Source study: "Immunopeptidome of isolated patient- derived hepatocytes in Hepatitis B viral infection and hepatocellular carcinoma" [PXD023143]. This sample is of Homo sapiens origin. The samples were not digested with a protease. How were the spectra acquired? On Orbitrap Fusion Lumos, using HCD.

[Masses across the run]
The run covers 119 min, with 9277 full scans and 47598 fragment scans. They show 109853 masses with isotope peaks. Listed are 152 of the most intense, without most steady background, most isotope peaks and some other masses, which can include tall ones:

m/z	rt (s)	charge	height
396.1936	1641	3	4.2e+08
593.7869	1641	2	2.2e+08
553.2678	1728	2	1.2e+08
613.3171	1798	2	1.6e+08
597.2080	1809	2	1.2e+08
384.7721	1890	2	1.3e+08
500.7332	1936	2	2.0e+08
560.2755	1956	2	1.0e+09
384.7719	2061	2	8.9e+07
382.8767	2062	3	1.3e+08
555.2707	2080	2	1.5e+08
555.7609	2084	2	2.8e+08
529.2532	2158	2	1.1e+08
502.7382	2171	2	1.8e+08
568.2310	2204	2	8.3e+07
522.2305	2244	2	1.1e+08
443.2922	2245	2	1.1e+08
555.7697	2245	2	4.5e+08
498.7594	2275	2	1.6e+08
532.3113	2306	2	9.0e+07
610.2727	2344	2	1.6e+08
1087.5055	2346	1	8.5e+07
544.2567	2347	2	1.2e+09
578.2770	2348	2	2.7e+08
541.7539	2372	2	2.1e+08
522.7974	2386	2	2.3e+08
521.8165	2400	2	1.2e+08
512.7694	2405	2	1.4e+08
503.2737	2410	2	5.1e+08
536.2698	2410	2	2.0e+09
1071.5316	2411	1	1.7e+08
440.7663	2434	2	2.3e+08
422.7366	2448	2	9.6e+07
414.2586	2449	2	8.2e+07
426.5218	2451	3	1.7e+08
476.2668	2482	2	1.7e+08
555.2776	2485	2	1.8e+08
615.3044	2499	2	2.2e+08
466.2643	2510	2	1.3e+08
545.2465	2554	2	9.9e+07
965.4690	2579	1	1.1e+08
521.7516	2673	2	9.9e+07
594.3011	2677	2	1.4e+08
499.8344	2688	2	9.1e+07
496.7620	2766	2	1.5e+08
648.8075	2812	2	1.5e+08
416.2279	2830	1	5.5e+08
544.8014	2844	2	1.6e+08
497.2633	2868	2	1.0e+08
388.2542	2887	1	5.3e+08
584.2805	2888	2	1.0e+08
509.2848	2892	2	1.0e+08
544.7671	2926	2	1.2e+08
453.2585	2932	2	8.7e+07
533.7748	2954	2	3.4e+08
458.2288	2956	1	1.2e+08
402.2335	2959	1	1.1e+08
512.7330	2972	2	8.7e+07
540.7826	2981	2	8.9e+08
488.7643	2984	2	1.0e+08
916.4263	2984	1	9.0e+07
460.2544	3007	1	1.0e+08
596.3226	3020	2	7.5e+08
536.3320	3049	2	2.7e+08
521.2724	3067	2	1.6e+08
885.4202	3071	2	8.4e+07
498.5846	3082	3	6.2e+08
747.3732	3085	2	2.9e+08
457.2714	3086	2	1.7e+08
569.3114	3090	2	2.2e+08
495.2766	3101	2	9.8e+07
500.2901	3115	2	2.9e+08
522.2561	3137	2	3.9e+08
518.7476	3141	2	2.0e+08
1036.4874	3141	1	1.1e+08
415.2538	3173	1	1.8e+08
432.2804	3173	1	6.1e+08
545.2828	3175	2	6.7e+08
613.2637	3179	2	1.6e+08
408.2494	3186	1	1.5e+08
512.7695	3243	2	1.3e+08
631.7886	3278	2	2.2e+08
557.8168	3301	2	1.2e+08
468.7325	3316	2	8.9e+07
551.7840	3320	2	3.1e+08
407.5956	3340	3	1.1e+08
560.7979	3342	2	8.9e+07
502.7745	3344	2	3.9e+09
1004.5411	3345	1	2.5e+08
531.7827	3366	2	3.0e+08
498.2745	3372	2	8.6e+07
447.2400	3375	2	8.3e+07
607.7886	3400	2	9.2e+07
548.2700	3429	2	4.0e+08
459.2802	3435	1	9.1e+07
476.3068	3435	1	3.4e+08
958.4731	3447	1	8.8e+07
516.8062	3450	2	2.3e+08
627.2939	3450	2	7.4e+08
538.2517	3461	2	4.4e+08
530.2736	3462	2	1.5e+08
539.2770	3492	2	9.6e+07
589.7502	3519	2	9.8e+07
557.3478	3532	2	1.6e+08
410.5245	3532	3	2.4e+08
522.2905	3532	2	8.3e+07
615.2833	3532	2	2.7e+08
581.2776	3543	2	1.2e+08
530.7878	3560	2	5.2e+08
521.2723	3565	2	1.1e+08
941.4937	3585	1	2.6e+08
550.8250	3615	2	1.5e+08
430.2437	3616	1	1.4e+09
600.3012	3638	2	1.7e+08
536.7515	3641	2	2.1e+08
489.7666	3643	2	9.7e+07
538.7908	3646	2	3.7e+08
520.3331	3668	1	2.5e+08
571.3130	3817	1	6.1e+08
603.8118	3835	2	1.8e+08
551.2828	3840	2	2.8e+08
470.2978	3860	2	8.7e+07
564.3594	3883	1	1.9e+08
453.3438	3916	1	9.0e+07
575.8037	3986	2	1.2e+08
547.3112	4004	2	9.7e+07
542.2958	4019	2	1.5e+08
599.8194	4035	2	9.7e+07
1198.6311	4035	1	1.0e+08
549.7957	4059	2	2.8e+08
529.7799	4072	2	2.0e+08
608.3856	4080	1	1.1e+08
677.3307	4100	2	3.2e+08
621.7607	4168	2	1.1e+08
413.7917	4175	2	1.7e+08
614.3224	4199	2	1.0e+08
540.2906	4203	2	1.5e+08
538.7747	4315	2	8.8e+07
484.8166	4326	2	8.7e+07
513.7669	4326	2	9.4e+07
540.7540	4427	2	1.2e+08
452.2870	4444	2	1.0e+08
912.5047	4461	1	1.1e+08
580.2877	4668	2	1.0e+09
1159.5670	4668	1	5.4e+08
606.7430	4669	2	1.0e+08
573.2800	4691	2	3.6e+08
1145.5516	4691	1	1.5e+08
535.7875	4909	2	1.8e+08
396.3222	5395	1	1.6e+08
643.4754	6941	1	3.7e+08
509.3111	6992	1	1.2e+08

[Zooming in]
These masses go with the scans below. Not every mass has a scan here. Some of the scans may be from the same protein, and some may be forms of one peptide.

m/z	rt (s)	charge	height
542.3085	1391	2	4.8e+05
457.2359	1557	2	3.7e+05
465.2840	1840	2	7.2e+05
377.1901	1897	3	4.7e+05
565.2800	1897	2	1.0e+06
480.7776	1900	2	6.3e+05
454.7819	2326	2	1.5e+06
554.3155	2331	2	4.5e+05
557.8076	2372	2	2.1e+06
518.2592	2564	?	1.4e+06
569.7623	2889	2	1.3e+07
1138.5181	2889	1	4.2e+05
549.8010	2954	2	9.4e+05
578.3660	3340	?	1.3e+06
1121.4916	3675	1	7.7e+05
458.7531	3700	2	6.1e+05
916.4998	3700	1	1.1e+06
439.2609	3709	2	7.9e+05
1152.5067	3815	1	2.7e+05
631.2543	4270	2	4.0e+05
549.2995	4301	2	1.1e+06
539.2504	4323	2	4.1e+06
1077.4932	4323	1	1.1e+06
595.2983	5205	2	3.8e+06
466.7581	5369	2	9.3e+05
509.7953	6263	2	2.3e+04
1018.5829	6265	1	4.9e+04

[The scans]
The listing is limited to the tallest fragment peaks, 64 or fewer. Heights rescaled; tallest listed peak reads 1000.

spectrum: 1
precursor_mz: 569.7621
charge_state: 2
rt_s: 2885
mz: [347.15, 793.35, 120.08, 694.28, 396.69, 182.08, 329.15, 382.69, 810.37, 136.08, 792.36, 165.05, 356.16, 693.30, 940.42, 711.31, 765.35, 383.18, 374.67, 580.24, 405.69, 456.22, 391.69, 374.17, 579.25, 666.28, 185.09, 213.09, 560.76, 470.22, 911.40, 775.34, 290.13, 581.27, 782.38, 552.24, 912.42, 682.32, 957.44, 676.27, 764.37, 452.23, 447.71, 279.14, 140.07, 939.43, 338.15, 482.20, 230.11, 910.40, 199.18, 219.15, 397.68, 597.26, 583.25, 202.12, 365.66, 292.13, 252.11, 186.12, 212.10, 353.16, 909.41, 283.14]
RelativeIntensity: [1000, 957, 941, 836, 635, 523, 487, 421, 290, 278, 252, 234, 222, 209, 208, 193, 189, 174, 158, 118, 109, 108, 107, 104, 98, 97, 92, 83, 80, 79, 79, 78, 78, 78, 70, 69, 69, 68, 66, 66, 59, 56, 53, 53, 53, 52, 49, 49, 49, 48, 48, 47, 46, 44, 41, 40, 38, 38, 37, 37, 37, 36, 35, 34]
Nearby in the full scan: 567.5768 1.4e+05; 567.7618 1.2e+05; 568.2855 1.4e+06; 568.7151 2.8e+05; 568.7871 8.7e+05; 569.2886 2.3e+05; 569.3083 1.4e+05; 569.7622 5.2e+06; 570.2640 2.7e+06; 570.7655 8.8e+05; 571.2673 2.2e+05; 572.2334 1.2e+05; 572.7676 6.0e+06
What each peak is: {"182.08": "y(1)", "329.15": "y(2)", "909.41": "y(7)", "230.11": "b(2)", "597.26": "b(5)", "711.31": "b(6)", "356.16": "b(6)²⁺", "810.37": "b(7)", "405.69": "b(7)²⁺", "957.44": "b(8)", "212.10": "b(2)-H2O", "213.09": "b(2)-NH3", "579.25": "b(5)-H2O", "580.24": "b(5)-NH3", "290.13": "b(5)-H2O²⁺", "693.30": "b(6)-H2O", "694.28": "b(6)-NH3", "347.15": "b(6)-H2O²⁺", "792.36": "b(7)-H2O", "793.35": "b(7)-NH3", "396.69": "b(7)-H2O²⁺", "939.43": "b(8)-H2O", "940.42": "b(8)-NH3", "470.22": "b(8)-H2O²⁺", "202.12": "a(2)", "782.38": "a(7)", "560.76": "p-H2O²⁺", "252.11": "internal-HN", "353.16": "internal-THN", "452.23": "internal-THNV", "482.20": "internal-ETHN", "120.08": "immonium F", "136.08": "immonium Y"}
Peptide matches: {"QTETHNVFY": "very strong"}

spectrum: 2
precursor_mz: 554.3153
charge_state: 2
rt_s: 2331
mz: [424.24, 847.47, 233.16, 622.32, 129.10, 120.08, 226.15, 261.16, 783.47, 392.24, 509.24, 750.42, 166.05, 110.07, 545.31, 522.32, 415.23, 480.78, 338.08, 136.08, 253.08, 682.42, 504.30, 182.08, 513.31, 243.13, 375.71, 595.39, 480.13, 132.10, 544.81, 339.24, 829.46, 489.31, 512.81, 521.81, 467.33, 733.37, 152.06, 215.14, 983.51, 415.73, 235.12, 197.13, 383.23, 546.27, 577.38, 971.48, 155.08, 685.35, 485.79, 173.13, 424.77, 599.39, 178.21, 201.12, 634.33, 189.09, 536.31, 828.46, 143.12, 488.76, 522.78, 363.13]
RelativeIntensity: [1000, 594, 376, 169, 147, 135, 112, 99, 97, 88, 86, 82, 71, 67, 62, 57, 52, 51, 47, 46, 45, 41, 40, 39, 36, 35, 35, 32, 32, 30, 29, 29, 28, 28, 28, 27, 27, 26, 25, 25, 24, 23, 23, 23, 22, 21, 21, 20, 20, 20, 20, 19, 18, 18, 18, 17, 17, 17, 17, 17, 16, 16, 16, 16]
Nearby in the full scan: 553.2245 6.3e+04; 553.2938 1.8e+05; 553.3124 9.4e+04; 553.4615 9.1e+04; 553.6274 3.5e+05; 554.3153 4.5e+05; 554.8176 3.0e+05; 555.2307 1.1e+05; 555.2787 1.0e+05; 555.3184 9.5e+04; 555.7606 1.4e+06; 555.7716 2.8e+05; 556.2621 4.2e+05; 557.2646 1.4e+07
What each peak is: {"166.05": "y(1)", "253.08": "y(2)", "509.24": "y(4)", "622.32": "y(5)", "750.42": "y(6)", "375.71": "y(6)²⁺", "847.47": "y(7)", "424.24": "y(7)²⁺", "480.78": "y(8)²⁺", "261.16": "b(2)", "599.39": "b(5)", "189.09": "y(2)-CH4SO", "363.13": "y(3)-H2O", "783.47": "y(7)-CH4SO", "829.46": "y(7)-H2O", "392.24": "y(7)-CH4SO²⁺", "415.23": "y(7)-H2O²⁺", "415.73": "y(7)-NH3²⁺", "233.16": "a(2)", "522.32": "p-CH4SO²⁺", "545.31": "p-H2O²⁺", "226.15": "internal-PK", "339.24": "internal-LPK", "467.33": "internal-PKIK", "595.39": "internal-PKIKQ", "682.42": "internal-PKIKQS", "120.08": "immonium F"}
Peptide matches: {"FLPKIKQSM[+15.9949]": "very strong"}

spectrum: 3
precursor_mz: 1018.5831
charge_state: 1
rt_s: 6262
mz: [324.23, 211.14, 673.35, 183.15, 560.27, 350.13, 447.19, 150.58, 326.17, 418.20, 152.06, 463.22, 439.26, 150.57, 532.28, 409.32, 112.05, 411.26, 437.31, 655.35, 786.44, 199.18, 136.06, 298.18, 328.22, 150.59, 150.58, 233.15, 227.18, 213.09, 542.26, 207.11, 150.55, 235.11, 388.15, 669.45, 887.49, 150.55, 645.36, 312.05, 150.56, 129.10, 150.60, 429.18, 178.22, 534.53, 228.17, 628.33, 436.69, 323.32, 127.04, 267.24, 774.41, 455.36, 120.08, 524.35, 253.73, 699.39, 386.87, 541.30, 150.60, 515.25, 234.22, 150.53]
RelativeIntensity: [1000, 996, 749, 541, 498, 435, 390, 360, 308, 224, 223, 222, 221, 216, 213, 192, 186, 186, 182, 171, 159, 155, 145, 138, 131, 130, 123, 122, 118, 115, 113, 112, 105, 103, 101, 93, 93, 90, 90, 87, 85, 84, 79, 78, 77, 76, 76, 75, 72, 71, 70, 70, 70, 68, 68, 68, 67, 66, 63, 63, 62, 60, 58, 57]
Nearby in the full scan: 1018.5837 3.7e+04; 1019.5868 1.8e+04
What each peak is: {"233.15": "y(2)", "669.45": "y(6)", "235.11": "b(2)", "350.13": "b(3)", "447.19": "b(4)", "560.27": "b(5)", "673.35": "b(6)", "786.44": "b(7)", "887.49": "b(8)", "328.22": "y(3)-H2O", "429.18": "b(4)-H2O", "542.26": "b(5)-H2O", "655.35": "b(6)-H2O", "207.11": "a(2)", "532.28": "a(5)", "645.36": "a(6)", "324.23": "internal-PLL", "326.17": "internal-DPL", "437.31": "internal-PLLI", "439.26": "internal-DPLL", "120.08": "immonium F"}
Peptide matches: {"SFDPLLITL": "very strong"}

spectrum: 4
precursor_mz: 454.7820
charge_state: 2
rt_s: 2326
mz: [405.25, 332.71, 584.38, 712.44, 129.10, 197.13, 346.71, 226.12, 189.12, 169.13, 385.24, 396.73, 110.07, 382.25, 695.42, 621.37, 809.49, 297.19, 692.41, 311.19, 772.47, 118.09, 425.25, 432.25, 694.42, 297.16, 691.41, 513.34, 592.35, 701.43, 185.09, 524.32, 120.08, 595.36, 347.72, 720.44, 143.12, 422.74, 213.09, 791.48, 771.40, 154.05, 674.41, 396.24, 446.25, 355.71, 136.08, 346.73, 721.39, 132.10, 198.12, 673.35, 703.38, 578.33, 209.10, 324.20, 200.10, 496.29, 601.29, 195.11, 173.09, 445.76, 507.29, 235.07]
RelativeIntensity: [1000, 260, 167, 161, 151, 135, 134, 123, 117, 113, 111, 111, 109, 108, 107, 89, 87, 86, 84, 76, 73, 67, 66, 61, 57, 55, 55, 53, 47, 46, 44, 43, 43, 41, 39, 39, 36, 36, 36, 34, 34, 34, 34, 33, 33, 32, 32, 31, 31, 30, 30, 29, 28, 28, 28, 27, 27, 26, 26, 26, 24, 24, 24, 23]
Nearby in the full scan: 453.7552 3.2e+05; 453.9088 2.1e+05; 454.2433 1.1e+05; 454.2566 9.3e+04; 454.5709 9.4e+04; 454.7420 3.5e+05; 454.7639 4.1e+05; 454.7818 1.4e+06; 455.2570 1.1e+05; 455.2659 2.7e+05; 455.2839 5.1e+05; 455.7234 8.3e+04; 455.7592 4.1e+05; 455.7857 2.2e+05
What each peak is: {"118.09": "y(1)", "189.12": "y(2)", "385.24": "y(4)", "513.34": "y(5)", "584.38": "y(6)", "712.44": "y(7)", "809.49": "y(8)", "405.25": "y(8)²⁺", "197.13": "b(2)", "524.32": "b(5)", "621.37": "b(6)", "311.19": "b(6)²⁺", "720.44": "b(7)", "791.48": "b(8)", "396.24": "b(8)²⁺", "396.73": "y(8)-NH3²⁺", "507.29": "b(5)-NH3", "169.13": "a(2)", "297.19": "a(3)", "198.12": "internal-PQ-CO", "200.10": "internal-QA", "226.12": "internal-PQ", "297.16": "internal-PQA", "425.25": "internal-PQAK"}
Peptide matches: {"VPQAKPVAV": "very strong"}

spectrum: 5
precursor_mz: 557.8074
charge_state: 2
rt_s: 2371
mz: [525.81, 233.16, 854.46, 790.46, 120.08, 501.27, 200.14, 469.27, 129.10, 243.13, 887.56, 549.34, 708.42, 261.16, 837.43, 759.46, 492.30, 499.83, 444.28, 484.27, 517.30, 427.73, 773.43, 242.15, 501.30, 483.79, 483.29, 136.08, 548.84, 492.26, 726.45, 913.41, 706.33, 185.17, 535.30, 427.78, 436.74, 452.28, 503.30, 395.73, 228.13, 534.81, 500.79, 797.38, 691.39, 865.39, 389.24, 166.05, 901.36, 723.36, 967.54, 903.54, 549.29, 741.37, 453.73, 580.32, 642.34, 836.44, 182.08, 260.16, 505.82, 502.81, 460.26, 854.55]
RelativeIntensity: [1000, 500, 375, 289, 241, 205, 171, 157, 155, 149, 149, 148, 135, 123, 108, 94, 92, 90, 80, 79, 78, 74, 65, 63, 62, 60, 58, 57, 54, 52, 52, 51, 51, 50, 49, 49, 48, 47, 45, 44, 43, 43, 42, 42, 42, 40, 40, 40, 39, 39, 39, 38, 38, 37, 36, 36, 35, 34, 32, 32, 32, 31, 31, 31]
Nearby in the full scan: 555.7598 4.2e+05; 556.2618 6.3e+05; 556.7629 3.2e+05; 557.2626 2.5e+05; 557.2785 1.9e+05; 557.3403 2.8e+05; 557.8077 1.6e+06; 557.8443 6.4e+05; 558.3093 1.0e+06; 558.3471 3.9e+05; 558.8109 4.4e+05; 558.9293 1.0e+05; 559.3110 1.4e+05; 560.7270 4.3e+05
What each peak is: {"260.16": "y(2)", "535.30": "y(4)", "691.39": "y(5)", "854.46": "y(6)", "427.73": "y(6)²⁺", "967.54": "y(7)", "484.27": "y(7)²⁺", "261.16": "b(2)", "580.32": "b(4)", "708.42": "b(5)", "492.26": "b(7)²⁺", "242.15": "y(2)-H2O", "243.13": "y(2)-NH3", "790.46": "y(6)-CH4SO", "395.73": "y(6)-CH4SO²⁺", "903.54": "y(7)-CH4SO", "452.28": "y(7)-CH4SO²⁺", "233.16": "a(2)", "525.81": "p-CH4SO²⁺", "120.08": "immonium F", "136.08": "immonium Y"}
Peptide matches: {"FIYRKM[+15.9949]QL": "very strong"}
Apparently also in the isolation window: NLKEKIKEL, 2+, precursor 557.85. Ions: b(2) 228.13, y(3) 389.24, b(6) 726.45, y(6) 759.46, b(7) 854.55, y(7) 887.56

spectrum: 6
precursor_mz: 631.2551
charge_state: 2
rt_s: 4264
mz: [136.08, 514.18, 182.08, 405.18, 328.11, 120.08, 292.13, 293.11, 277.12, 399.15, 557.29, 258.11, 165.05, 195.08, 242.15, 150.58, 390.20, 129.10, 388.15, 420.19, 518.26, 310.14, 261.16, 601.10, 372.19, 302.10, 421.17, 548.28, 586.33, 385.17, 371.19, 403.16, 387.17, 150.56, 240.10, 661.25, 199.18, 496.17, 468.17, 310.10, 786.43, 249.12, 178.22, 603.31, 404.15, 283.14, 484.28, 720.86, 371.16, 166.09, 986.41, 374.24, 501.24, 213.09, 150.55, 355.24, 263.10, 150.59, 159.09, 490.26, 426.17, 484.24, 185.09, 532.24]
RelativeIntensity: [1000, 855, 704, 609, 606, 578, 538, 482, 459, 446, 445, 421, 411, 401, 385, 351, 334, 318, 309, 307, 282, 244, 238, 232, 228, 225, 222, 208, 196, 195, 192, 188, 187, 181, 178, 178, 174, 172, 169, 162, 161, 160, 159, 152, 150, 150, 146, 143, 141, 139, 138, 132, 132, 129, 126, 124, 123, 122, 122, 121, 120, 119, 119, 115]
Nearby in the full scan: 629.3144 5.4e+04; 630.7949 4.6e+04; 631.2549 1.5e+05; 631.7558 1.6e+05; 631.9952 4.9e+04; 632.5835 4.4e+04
What each peak is: {"182.08": "y(1)", "310.14": "y(2)", "213.09": "b(2)", "328.11": "b(3)", "399.15": "b(4)", "514.18": "b(5)", "661.25": "b(6)", "292.13": "y(2)-H2O", "293.11": "y(2)-NH3", "420.19": "y(3)-H2O", "421.17": "y(3)-NH3", "195.08": "b(2)-H2O", "310.10": "b(3)-H2O", "496.17": "b(5)-H2O", "185.09": "a(2)", "371.16": "a(4)", "302.10": "internal-DAD", "120.08": "immonium F", "136.08": "immonium Y"}
Peptide matches: {"[-17.0265]-QTDADFYQQY": "very strong"}

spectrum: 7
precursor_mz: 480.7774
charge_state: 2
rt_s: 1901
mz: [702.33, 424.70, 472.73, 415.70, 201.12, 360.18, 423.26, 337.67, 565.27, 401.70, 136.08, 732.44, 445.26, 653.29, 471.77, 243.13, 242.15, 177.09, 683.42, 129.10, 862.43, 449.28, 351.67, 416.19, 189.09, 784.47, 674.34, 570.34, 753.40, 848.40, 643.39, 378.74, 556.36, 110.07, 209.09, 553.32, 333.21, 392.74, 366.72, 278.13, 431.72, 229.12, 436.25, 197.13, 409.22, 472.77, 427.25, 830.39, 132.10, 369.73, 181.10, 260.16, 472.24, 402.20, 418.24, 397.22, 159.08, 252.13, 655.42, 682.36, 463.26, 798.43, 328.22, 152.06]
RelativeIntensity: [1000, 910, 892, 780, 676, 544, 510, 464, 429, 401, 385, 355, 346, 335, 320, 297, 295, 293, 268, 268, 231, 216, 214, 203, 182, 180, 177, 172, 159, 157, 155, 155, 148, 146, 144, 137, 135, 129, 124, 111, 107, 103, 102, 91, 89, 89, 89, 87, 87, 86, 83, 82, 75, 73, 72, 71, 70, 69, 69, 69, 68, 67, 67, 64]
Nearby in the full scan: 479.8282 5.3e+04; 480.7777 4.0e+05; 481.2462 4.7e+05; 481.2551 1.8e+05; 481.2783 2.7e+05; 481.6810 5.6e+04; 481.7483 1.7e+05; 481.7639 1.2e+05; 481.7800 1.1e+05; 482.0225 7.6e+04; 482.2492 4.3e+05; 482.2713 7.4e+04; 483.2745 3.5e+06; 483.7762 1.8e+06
What each peak is: {"177.09": "y(2)", "278.13": "y(3)", "260.16": "y(5)²⁺", "732.44": "y(7)", "366.72": "y(7)²⁺", "423.26": "y(8)²⁺", "229.12": "b(2)", "570.34": "b(5)", "683.42": "b(6)", "784.47": "b(7)", "392.74": "b(7)²⁺", "436.25": "b(8)²⁺", "159.08": "y(2)-H2O", "333.21": "b(6)-H2O²⁺", "427.25": "b(8)-H2O²⁺", "201.12": "a(2)", "655.42": "a(6)", "471.77": "p-H2O²⁺"}
Peptide matches: {"DLGRKITSA": "very strong"}

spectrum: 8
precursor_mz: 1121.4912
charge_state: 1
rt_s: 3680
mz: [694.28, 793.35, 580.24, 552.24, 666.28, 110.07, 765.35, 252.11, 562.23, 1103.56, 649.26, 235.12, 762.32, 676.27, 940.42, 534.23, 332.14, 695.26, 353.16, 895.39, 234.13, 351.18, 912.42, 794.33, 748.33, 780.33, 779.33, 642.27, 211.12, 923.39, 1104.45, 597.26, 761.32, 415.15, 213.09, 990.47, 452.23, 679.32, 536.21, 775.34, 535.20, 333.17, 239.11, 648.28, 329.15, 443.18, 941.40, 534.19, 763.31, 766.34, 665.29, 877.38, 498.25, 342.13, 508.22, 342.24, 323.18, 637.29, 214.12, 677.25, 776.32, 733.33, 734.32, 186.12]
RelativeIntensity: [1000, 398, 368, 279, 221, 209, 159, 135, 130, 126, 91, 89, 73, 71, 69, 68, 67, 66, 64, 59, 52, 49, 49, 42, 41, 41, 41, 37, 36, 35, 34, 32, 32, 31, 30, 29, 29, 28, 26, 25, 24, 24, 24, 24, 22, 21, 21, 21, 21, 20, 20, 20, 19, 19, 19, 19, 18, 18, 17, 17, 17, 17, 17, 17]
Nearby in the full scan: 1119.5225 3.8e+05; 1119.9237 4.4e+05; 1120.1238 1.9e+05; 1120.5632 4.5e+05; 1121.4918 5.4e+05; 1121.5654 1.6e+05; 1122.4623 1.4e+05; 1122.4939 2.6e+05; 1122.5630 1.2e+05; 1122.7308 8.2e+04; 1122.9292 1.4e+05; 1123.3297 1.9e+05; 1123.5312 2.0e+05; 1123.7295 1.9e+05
Against scan 1, this peptide measures about 17.03 Da lighter. The peaks in common include that scan's y(2). Moved by the same mass: scan 1's b(2) to 213.09, b(5) to 580.24, b(6) to 694.28, b(7) to 793.35, b(8) to 940.42.
What each peak is: {"329.15": "y(2)", "679.32": "y(5)", "213.09": "b(2)", "342.13": "b(3)", "443.18": "b(4)", "580.24": "b(5)", "694.28": "b(6)", "793.35": "b(7)", "940.42": "b(8)", "562.23": "b(5)-H2O", "676.27": "b(6)-H2O", "677.25": "b(6)-NH3", "775.34": "b(7)-H2O", "776.32": "b(7)-NH3", "923.39": "b(8)-NH3", "552.24": "a(5)", "666.28": "a(6)", "765.35": "a(7)", "912.42": "a(8)", "1104.45": "p-NH3", "186.12": "internal-NV-CO", "211.12": "internal-TH-CO", "214.12": "internal-NV", "239.11": "internal-TH", "252.11": "internal-HN", "351.18": "internal-HNV", "353.16": "internal-THN", "452.23": "internal-THNV", "498.25": "internal-HNVF", "110.07": "immonium H"}
Peptide matches: {"[-17.0265]-QTETHNVFY": "very strong"}

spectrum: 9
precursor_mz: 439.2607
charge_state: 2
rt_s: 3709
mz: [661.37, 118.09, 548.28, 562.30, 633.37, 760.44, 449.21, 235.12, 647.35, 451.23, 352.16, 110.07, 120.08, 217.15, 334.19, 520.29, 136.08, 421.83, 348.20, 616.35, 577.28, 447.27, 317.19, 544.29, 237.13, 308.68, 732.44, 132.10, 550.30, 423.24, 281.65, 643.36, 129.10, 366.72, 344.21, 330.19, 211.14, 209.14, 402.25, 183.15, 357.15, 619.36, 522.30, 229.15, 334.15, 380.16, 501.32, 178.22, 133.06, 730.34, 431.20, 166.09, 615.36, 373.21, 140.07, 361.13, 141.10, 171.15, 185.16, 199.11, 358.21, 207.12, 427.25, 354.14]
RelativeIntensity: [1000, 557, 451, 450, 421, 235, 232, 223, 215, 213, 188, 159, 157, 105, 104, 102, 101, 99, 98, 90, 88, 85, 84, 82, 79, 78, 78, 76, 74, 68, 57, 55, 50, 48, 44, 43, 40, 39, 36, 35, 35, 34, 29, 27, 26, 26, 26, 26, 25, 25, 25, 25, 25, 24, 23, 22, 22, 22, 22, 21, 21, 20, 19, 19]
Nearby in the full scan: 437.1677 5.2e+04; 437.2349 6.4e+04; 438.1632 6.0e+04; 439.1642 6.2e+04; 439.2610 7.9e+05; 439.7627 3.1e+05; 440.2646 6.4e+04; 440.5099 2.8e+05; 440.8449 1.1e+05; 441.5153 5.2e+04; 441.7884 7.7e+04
What each peak is: {"118.09": "y(1)", "217.15": "y(2)", "211.14": "b(2)", "348.20": "b(3)", "447.27": "b(4)", "562.30": "b(5)", "281.65": "b(5)²⁺", "661.37": "b(6)", "760.44": "b(7)", "330.19": "b(3)-H2O", "544.29": "b(5)-H2O", "643.36": "b(6)-H2O", "183.15": "a(2)", "633.37": "a(6)", "732.44": "a(7)", "207.12": "internal-PH-CO", "209.14": "internal-HV-CO", "235.12": "internal-PH", "237.13": "internal-HV", "334.19": "internal-PHV", "352.16": "internal-HVD", "449.21": "internal-PHVD", "451.23": "internal-HVDV", "548.28": "internal-PHVDV", "647.35": "internal-PHVDVV", "110.07": "immonium H"}
Peptide matches: {"IPHVDVVV": "strong"}

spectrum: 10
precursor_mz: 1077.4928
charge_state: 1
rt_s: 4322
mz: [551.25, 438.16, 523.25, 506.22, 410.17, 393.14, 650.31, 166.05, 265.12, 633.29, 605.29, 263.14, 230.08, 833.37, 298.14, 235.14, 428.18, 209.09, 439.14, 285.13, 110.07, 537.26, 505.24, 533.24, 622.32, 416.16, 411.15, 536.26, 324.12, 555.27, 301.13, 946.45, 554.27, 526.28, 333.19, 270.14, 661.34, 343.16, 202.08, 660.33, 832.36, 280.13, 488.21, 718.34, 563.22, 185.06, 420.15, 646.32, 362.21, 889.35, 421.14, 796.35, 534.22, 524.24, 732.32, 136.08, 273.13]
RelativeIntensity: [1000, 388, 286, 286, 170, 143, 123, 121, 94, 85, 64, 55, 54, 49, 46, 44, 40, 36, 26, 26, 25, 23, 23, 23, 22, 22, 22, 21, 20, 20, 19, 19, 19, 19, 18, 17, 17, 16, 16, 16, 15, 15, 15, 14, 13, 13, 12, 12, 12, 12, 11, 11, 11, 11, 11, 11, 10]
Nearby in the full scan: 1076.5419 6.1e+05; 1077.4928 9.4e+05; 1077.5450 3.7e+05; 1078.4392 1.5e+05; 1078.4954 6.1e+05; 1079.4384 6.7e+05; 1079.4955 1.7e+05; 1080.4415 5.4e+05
What each peak is: {"166.05": "y(1)", "265.12": "y(2)", "428.18": "y(3)", "209.09": "b(2)", "324.12": "b(3)", "438.16": "b(4)", "551.25": "b(5)", "650.31": "b(6)", "420.15": "b(4)-H2O", "421.14": "b(4)-NH3", "533.24": "b(5)-H2O", "534.22": "b(5)-NH3", "633.29": "b(6)-NH3", "796.35": "b(7)-NH3", "410.17": "a(4)", "523.25": "a(5)", "622.32": "a(6)", "202.08": "internal-DN-CO", "230.08": "internal-DN", "235.14": "internal-VY-CO", "263.14": "internal-VY", "343.16": "internal-DNI", "362.21": "internal-VYV", "136.08": "immonium Y"}
Peptide matches: {"[-17.0265]-QPDNIVYVM[+15.9949]": "very strong"}

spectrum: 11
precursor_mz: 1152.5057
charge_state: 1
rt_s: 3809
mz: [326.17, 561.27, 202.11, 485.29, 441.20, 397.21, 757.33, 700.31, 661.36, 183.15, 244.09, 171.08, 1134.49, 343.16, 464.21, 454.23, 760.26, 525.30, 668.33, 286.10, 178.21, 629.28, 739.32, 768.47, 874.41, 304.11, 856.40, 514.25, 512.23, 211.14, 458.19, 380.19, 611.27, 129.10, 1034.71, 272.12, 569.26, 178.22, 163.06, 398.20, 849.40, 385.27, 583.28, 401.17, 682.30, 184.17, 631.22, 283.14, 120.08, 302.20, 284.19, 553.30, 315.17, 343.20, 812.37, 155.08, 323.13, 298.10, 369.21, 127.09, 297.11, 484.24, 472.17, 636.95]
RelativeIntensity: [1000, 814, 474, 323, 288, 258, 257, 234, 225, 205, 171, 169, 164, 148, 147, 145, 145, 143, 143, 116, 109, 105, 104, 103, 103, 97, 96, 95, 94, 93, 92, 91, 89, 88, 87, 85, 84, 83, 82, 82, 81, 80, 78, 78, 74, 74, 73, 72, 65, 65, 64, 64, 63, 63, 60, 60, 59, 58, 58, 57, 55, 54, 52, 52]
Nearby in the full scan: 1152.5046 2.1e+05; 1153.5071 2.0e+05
What each peak is: {"297.11": "y(2)", "849.40": "y(8)", "304.11": "b(3)", "401.17": "b(4)", "514.25": "b(5)", "629.28": "b(6)", "700.31": "b(7)", "757.33": "b(8)", "856.40": "b(9)", "611.27": "b(6)-H2O", "682.30": "b(7)-H2O", "739.32": "b(8)-H2O", "1134.49": "p-H2O"}
Peptide matches: {"STDPLDAGVDY": "very strong"}

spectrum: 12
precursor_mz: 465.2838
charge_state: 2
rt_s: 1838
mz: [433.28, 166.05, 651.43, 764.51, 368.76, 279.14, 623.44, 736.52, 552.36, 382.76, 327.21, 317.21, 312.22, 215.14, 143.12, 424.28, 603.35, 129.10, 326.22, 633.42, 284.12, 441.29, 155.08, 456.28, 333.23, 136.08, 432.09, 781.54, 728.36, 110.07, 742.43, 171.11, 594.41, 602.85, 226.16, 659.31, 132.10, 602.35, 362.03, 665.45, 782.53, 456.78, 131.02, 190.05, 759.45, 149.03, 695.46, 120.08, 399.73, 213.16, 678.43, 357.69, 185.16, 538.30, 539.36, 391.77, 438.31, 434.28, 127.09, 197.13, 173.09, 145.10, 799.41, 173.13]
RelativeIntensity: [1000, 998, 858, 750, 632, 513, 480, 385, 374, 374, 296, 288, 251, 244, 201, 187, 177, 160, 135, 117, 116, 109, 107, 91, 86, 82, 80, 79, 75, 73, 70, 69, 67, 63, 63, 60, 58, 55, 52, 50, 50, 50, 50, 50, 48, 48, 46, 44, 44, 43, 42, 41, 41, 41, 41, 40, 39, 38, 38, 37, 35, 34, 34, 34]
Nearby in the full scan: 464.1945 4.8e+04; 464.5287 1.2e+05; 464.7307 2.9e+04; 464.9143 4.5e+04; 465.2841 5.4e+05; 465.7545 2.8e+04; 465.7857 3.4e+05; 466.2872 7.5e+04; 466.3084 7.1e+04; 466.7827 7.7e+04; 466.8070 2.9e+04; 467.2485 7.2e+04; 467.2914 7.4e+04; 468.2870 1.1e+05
What each peak is: {"166.05": "y(1)", "279.14": "y(2)", "603.35": "y(5)", "759.45": "y(6)", "171.11": "b(2)", "327.21": "b(3)", "552.36": "b(5)", "651.43": "b(6)", "326.22": "b(6)²⁺", "764.51": "b(7)", "382.76": "b(7)²⁺", "215.14": "y(2)-CH4SO", "539.36": "y(5)-CH4SO", "695.46": "y(6)-CH4SO", "742.43": "y(6)-NH3", "633.42": "b(6)-H2O", "317.21": "b(6)-H2O²⁺", "143.12": "a(2)", "623.44": "a(6)", "736.52": "a(7)", "433.28": "p-CH4SO²⁺", "456.28": "p-H2O²⁺", "185.16": "internal-VL-CO", "213.16": "internal-VL", "226.16": "internal-PK", "438.31": "internal-PKVL"}
Peptide matches: {"AVRPKVLM[+15.9949]": "very strong"}

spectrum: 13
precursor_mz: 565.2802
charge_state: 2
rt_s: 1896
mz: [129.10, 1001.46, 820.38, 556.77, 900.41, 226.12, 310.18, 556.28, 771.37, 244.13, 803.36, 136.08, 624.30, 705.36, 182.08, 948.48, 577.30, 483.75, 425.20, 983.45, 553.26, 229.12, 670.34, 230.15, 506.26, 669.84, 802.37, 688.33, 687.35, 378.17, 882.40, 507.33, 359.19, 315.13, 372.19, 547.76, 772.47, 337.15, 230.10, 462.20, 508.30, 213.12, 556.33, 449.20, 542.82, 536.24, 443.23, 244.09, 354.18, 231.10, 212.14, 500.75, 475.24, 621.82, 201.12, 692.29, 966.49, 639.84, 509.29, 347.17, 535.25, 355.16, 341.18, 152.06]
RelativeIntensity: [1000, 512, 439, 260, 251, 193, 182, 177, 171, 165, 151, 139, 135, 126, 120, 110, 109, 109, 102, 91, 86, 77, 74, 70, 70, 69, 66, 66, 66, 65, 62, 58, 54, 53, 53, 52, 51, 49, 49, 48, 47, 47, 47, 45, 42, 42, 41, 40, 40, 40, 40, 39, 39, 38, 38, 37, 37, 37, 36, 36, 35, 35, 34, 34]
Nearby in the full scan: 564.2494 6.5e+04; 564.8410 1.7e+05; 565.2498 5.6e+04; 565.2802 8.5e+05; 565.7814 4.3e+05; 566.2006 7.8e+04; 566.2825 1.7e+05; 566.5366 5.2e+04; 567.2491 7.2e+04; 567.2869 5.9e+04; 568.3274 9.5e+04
What each peak is: {"182.08": "y(1)", "310.18": "y(2)", "425.20": "y(3)", "553.26": "y(4)", "624.30": "y(5)", "771.37": "y(6)", "900.41": "y(7)", "1001.46": "y(8)", "230.15": "b(2)", "359.19": "b(3)", "506.26": "b(4)", "577.30": "b(5)", "705.36": "b(6)", "820.38": "b(7)", "948.48": "b(8)", "535.25": "y(4)-H2O", "536.24": "y(4)-NH3", "882.40": "y(7)-H2O", "983.45": "y(8)-H2O", "212.14": "b(2)-H2O", "213.12": "b(2)-NH3", "341.18": "b(3)-H2O", "687.35": "b(6)-H2O", "688.33": "b(6)-NH3", "802.37": "b(7)-H2O", "803.36": "b(7)-NH3", "556.28": "p-H2O²⁺", "556.77": "p-NH3²⁺", "231.10": "internal-TE", "244.09": "internal-QD", "244.13": "internal-DK", "315.13": "internal-AQD", "347.17": "internal-FAQ", "372.19": "internal-QDK", "378.17": "internal-TEF", "443.23": "internal-AQDK", "449.20": "internal-TEFA", "462.20": "internal-FAQD", "136.08": "immonium Y"}
Peptide matches: {"KTEFAQDKY": "very strong"}

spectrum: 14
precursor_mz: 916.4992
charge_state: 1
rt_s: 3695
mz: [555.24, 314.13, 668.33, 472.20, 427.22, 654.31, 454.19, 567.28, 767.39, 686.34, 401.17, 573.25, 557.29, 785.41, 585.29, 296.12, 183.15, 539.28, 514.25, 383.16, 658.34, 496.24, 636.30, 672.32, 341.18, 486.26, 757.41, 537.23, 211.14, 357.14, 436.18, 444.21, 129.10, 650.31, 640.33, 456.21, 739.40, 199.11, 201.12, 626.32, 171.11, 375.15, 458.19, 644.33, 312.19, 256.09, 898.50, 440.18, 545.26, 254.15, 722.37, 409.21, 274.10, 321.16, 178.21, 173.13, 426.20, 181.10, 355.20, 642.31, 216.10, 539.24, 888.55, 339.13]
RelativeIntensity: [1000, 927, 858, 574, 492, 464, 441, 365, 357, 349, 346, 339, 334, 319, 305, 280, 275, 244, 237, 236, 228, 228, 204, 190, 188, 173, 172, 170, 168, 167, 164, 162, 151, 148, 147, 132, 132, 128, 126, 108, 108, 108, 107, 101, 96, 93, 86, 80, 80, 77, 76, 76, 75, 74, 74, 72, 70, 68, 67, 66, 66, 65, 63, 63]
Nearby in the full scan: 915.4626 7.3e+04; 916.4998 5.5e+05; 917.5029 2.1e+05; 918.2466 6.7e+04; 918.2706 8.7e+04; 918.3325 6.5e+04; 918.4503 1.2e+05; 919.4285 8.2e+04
What each peak is: {"211.14": "b(2)", "312.19": "b(3)", "427.22": "b(4)", "514.25": "b(5)", "585.29": "b(6)", "686.34": "b(7)", "785.41": "b(8)", "409.21": "b(4)-H2O", "496.24": "b(5)-H2O", "567.28": "b(6)-H2O", "668.33": "b(7)-H2O", "767.39": "b(8)-H2O", "183.15": "a(2)", "486.26": "a(5)", "557.29": "a(6)", "658.34": "a(7)", "757.41": "a(8)", "898.50": "p-H2O", "256.09": "internal-DSA-H2O", "274.10": "internal-DSA", "296.12": "internal-PTD-H2O", "314.13": "internal-PTD", "375.15": "internal-TDSA", "401.17": "internal-PTDS", "472.20": "internal-PTDSA", "573.25": "internal-PTDSAT"}
Peptide matches: {"LPTDSATVL": "very strong"}

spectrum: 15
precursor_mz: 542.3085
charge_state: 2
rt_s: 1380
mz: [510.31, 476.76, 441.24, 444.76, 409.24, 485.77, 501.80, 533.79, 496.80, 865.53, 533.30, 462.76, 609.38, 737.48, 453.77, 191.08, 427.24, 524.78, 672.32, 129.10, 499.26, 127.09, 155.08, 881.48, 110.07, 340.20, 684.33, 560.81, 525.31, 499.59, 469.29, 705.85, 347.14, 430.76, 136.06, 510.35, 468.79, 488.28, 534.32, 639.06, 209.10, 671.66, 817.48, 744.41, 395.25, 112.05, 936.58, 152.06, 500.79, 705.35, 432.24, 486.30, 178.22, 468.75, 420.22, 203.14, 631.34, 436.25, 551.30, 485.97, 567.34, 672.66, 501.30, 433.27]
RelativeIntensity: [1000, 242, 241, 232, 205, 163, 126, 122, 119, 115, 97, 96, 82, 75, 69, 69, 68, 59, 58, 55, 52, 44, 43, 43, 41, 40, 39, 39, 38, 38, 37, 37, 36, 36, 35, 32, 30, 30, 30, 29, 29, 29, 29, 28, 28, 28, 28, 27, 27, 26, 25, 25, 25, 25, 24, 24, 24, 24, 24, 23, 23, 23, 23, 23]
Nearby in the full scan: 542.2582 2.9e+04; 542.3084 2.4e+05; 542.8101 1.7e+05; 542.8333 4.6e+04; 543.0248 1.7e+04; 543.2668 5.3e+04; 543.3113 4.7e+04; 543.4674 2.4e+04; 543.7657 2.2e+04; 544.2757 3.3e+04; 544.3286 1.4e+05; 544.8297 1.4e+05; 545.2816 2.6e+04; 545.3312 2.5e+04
What each peak is: {"203.14": "y(2)", "340.20": "y(3)", "609.38": "y(5)", "737.48": "y(6)", "865.53": "y(7)", "433.27": "y(7)²⁺", "936.58": "y(8)", "468.79": "y(8)²⁺", "347.14": "b(3)", "631.34": "b(5)", "744.41": "b(6)", "881.48": "b(7)", "441.24": "b(7)²⁺", "476.76": "b(8)²⁺", "155.08": "b(2)-CH4SO", "567.34": "b(5)-CH4SO", "817.48": "b(7)-CH4SO", "432.24": "b(7)-H2O²⁺", "191.08": "a(2)", "510.31": "p-CH4SO²⁺", "533.30": "p-H2O²⁺", "533.79": "p-NH3²⁺", "110.07": "immonium H"}
Peptide matches: {"M[+15.9949]AQKRIHAL": "very strong"}

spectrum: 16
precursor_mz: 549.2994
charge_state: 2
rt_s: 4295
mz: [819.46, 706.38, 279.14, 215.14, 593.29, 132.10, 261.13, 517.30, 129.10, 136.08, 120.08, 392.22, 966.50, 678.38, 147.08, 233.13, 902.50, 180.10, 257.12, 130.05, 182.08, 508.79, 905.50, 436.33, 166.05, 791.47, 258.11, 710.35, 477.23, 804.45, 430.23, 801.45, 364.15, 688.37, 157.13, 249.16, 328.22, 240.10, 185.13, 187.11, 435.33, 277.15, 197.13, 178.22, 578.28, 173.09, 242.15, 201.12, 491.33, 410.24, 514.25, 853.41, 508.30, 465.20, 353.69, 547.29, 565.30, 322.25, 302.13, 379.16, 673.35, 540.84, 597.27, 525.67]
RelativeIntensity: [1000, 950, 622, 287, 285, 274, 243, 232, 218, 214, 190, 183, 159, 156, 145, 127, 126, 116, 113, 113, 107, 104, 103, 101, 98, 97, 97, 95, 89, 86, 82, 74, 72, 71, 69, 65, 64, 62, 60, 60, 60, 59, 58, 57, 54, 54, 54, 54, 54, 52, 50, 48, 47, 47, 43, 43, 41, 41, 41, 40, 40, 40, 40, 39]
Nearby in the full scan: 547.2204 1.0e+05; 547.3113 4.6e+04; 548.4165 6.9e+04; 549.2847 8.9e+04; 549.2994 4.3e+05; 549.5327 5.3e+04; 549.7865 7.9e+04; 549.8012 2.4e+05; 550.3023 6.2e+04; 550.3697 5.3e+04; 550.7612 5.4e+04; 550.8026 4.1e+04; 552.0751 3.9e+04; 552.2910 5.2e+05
What each peak is: {"132.10": "y(1)", "279.14": "y(2)", "392.22": "y(3)", "430.23": "b(4)", "593.29": "b(5)", "706.38": "b(6)", "353.69": "b(6)²⁺", "819.46": "b(7)", "410.24": "b(7)²⁺", "966.50": "b(8)", "215.14": "y(2)-CH4SO", "261.13": "y(2)-H2O", "328.22": "y(3)-CH4SO", "804.45": "y(7)-CH4SO", "905.50": "y(8)-CH4SO", "688.37": "b(6)-H2O", "801.45": "b(7)-H2O", "902.50": "b(8)-CH4SO", "565.30": "a(5)", "678.38": "a(6)", "791.47": "a(7)", "517.30": "p-CH4SO²⁺", "173.09": "internal-TA", "249.16": "internal-YI-CO", "277.15": "internal-YI", "302.13": "internal-TAE", "364.15": "internal-AEY", "465.20": "internal-TAEY", "477.23": "internal-AEYI", "136.08": "immonium Y"}
Peptide matches: {"KTAEYILM[+15.9949]L": "very strong"}

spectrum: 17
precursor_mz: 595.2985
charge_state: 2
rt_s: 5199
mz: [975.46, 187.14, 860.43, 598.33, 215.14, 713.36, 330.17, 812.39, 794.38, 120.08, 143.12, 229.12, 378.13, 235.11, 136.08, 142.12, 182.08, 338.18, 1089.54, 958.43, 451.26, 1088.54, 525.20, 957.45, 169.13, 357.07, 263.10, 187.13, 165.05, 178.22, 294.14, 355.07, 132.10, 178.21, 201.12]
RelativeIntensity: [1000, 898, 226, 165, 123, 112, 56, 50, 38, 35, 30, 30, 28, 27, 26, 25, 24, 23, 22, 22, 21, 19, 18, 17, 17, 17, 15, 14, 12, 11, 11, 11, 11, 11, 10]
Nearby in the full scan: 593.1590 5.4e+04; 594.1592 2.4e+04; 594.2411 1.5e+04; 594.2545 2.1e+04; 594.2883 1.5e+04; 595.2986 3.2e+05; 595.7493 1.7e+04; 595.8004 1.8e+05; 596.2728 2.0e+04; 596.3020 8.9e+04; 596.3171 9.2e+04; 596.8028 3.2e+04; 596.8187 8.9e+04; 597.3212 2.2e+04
What each peak is: {"182.08": "y(1)", "338.18": "y(2)", "451.26": "y(3)", "598.33": "y(4)", "713.36": "y(5)", "860.43": "y(6)", "975.46": "y(7)", "1088.54": "y(8)", "215.14": "b(2)", "330.17": "b(3)", "957.45": "y(7)-H2O", "958.43": "y(7)-NH3", "187.14": "a(2)", "201.12": "internal-ID-CO", "229.12": "internal-ID", "235.11": "internal-DF-CO", "263.10": "internal-DF", "378.13": "internal-DFD", "525.20": "internal-DFDF", "120.08": "immonium F", "136.08": "immonium Y", "1089.54": "y(8) M+1"}
Peptide matches: {"TIDFDFLRY": "very strong"}

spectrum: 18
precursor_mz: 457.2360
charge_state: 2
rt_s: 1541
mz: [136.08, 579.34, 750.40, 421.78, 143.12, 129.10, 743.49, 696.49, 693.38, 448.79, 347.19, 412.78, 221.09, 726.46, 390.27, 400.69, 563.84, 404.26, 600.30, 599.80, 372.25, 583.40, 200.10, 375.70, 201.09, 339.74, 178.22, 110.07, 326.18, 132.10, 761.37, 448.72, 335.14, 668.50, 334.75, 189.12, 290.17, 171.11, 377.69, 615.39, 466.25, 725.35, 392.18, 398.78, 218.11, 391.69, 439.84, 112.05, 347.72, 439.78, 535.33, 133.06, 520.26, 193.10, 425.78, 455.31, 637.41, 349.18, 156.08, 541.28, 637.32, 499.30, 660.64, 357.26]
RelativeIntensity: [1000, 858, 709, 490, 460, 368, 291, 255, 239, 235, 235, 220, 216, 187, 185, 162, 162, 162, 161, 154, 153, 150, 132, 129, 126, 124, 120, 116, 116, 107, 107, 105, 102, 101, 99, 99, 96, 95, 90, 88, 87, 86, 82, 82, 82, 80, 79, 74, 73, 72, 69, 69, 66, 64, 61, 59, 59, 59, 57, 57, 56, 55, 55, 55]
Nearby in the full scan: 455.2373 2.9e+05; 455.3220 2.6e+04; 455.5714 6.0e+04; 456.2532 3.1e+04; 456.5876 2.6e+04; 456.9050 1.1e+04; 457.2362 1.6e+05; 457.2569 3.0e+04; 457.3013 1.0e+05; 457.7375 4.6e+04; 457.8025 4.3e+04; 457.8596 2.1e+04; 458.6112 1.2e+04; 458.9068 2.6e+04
What each peak is: {"132.10": "y(1)", "189.12": "y(2)", "326.18": "y(3)", "579.34": "y(5)", "290.17": "y(5)²⁺", "693.38": "y(6)", "347.19": "y(6)²⁺", "750.40": "y(7)", "375.70": "y(7)²⁺", "221.09": "b(2)", "335.14": "b(3)", "725.35": "b(6)", "391.69": "b(7)²⁺", "171.11": "y(2)-H2O", "193.10": "a(2)", "448.72": "p-NH3²⁺", "110.07": "immonium H", "136.08": "immonium Y"}
Peptide matches: {"YGNPRHGL": "very strong"}

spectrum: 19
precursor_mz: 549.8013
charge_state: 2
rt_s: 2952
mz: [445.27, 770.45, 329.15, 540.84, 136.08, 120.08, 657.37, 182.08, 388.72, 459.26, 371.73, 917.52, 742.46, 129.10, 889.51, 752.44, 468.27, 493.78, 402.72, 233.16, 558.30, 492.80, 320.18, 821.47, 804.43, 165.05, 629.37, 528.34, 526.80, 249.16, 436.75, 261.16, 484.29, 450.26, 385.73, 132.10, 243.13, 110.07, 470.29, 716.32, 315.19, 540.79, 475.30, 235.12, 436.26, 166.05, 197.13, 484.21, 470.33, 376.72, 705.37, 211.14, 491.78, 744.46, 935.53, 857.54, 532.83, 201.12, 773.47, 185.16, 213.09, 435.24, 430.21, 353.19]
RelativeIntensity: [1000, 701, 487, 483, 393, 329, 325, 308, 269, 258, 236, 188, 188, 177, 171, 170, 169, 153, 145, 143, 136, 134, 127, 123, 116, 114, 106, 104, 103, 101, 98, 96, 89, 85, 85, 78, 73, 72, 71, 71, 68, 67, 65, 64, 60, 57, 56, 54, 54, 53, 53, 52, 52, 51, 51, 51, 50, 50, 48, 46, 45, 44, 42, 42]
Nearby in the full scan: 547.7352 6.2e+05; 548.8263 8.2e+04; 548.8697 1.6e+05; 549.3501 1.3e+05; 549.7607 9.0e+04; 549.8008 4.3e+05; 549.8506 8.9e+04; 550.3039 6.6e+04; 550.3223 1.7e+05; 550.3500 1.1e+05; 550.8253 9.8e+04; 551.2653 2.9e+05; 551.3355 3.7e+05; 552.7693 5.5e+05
What each peak is: {"182.08": "y(1)", "329.15": "y(2)", "430.21": "b(4)", "558.30": "b(5)", "657.37": "b(6)", "770.45": "b(7)", "385.73": "b(7)²⁺", "917.52": "b(8)", "459.26": "b(8)²⁺", "320.18": "b(6)-H2O²⁺", "752.44": "b(7)-H2O", "376.72": "b(7)-H2O²⁺", "450.26": "b(8)-H2O²⁺", "629.37": "a(6)", "742.46": "a(7)", "540.79": "p-H2O²⁺", "120.08": "immonium F", "136.08": "immonium Y"}
Peptide matches: {"GSERKVLFY": "very strong"}

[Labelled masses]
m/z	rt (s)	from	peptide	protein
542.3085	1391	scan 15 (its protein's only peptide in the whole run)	M[+15.9949]AQKRIHAL	RGS5 (rests on one peptide)
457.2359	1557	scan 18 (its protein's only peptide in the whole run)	YGNPRHGL	SLC37A4 (rests on one peptide)
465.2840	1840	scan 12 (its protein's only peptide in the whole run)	AVRPKVLM[+15.9949]	RPL34 (rests on one peptide)
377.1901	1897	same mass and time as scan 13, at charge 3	KTEFAQDKY	TRMT6
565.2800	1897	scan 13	KTEFAQDKY	TRMT6
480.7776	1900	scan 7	DLGRKITSA	SRP54
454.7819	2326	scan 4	VPQAKPVAV	CCDC12
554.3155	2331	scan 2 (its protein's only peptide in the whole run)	FLPKIKQSM[+15.9949]	ARHGEF12 (rests on one peptide)
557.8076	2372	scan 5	FIYRKM[+15.9949]QL	NPR1
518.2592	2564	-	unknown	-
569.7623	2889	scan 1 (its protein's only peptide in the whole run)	QTETHNVFY	IL13RA1 (rests on one peptide)
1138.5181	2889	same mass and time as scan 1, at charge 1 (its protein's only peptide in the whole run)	QTETHNVFY	IL13RA1 (rests on one peptide)
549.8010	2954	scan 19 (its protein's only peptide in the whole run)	GSERKVLFY	NID2 (rests on one peptide)
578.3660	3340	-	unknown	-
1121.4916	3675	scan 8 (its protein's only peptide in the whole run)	[-17.0265]-QTETHNVFY	IL13RA1 (rests on one peptide)
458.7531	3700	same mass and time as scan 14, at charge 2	LPTDSATVL	LAMB3
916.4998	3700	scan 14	LPTDSATVL	LAMB3
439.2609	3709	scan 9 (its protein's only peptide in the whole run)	IPHVDVVV	DDX47 (rests on one peptide)
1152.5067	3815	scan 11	STDPLDAGVDY	ANKRD52
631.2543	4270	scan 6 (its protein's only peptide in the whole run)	[-17.0265]-QTDADFYQQY	ZBTB17 (rests on one peptide)
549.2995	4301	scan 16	KTAEYILM[+15.9949]L	MLXIPL
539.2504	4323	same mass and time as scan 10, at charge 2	[-17.0265]-QPDNIVYVM[+15.9949]	SRP54
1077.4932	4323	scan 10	[-17.0265]-QPDNIVYVM[+15.9949]	SRP54
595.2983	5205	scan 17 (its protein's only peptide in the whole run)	TIDFDFLRY	ETNK2 (rests on one peptide)
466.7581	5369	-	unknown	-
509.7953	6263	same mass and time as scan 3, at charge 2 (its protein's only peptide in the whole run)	SFDPLLITL	PACRGL (rests on one peptide)
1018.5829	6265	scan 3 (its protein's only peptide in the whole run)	SFDPLLITL	PACRGL (rests on one peptide)

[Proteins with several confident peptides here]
- Scans 7 and 10: 2 peptides of Signal recognition particle subunit SRP54 (SRP54, P61011). These scans cover residues 5-13 and 213-221 of its 504 residues.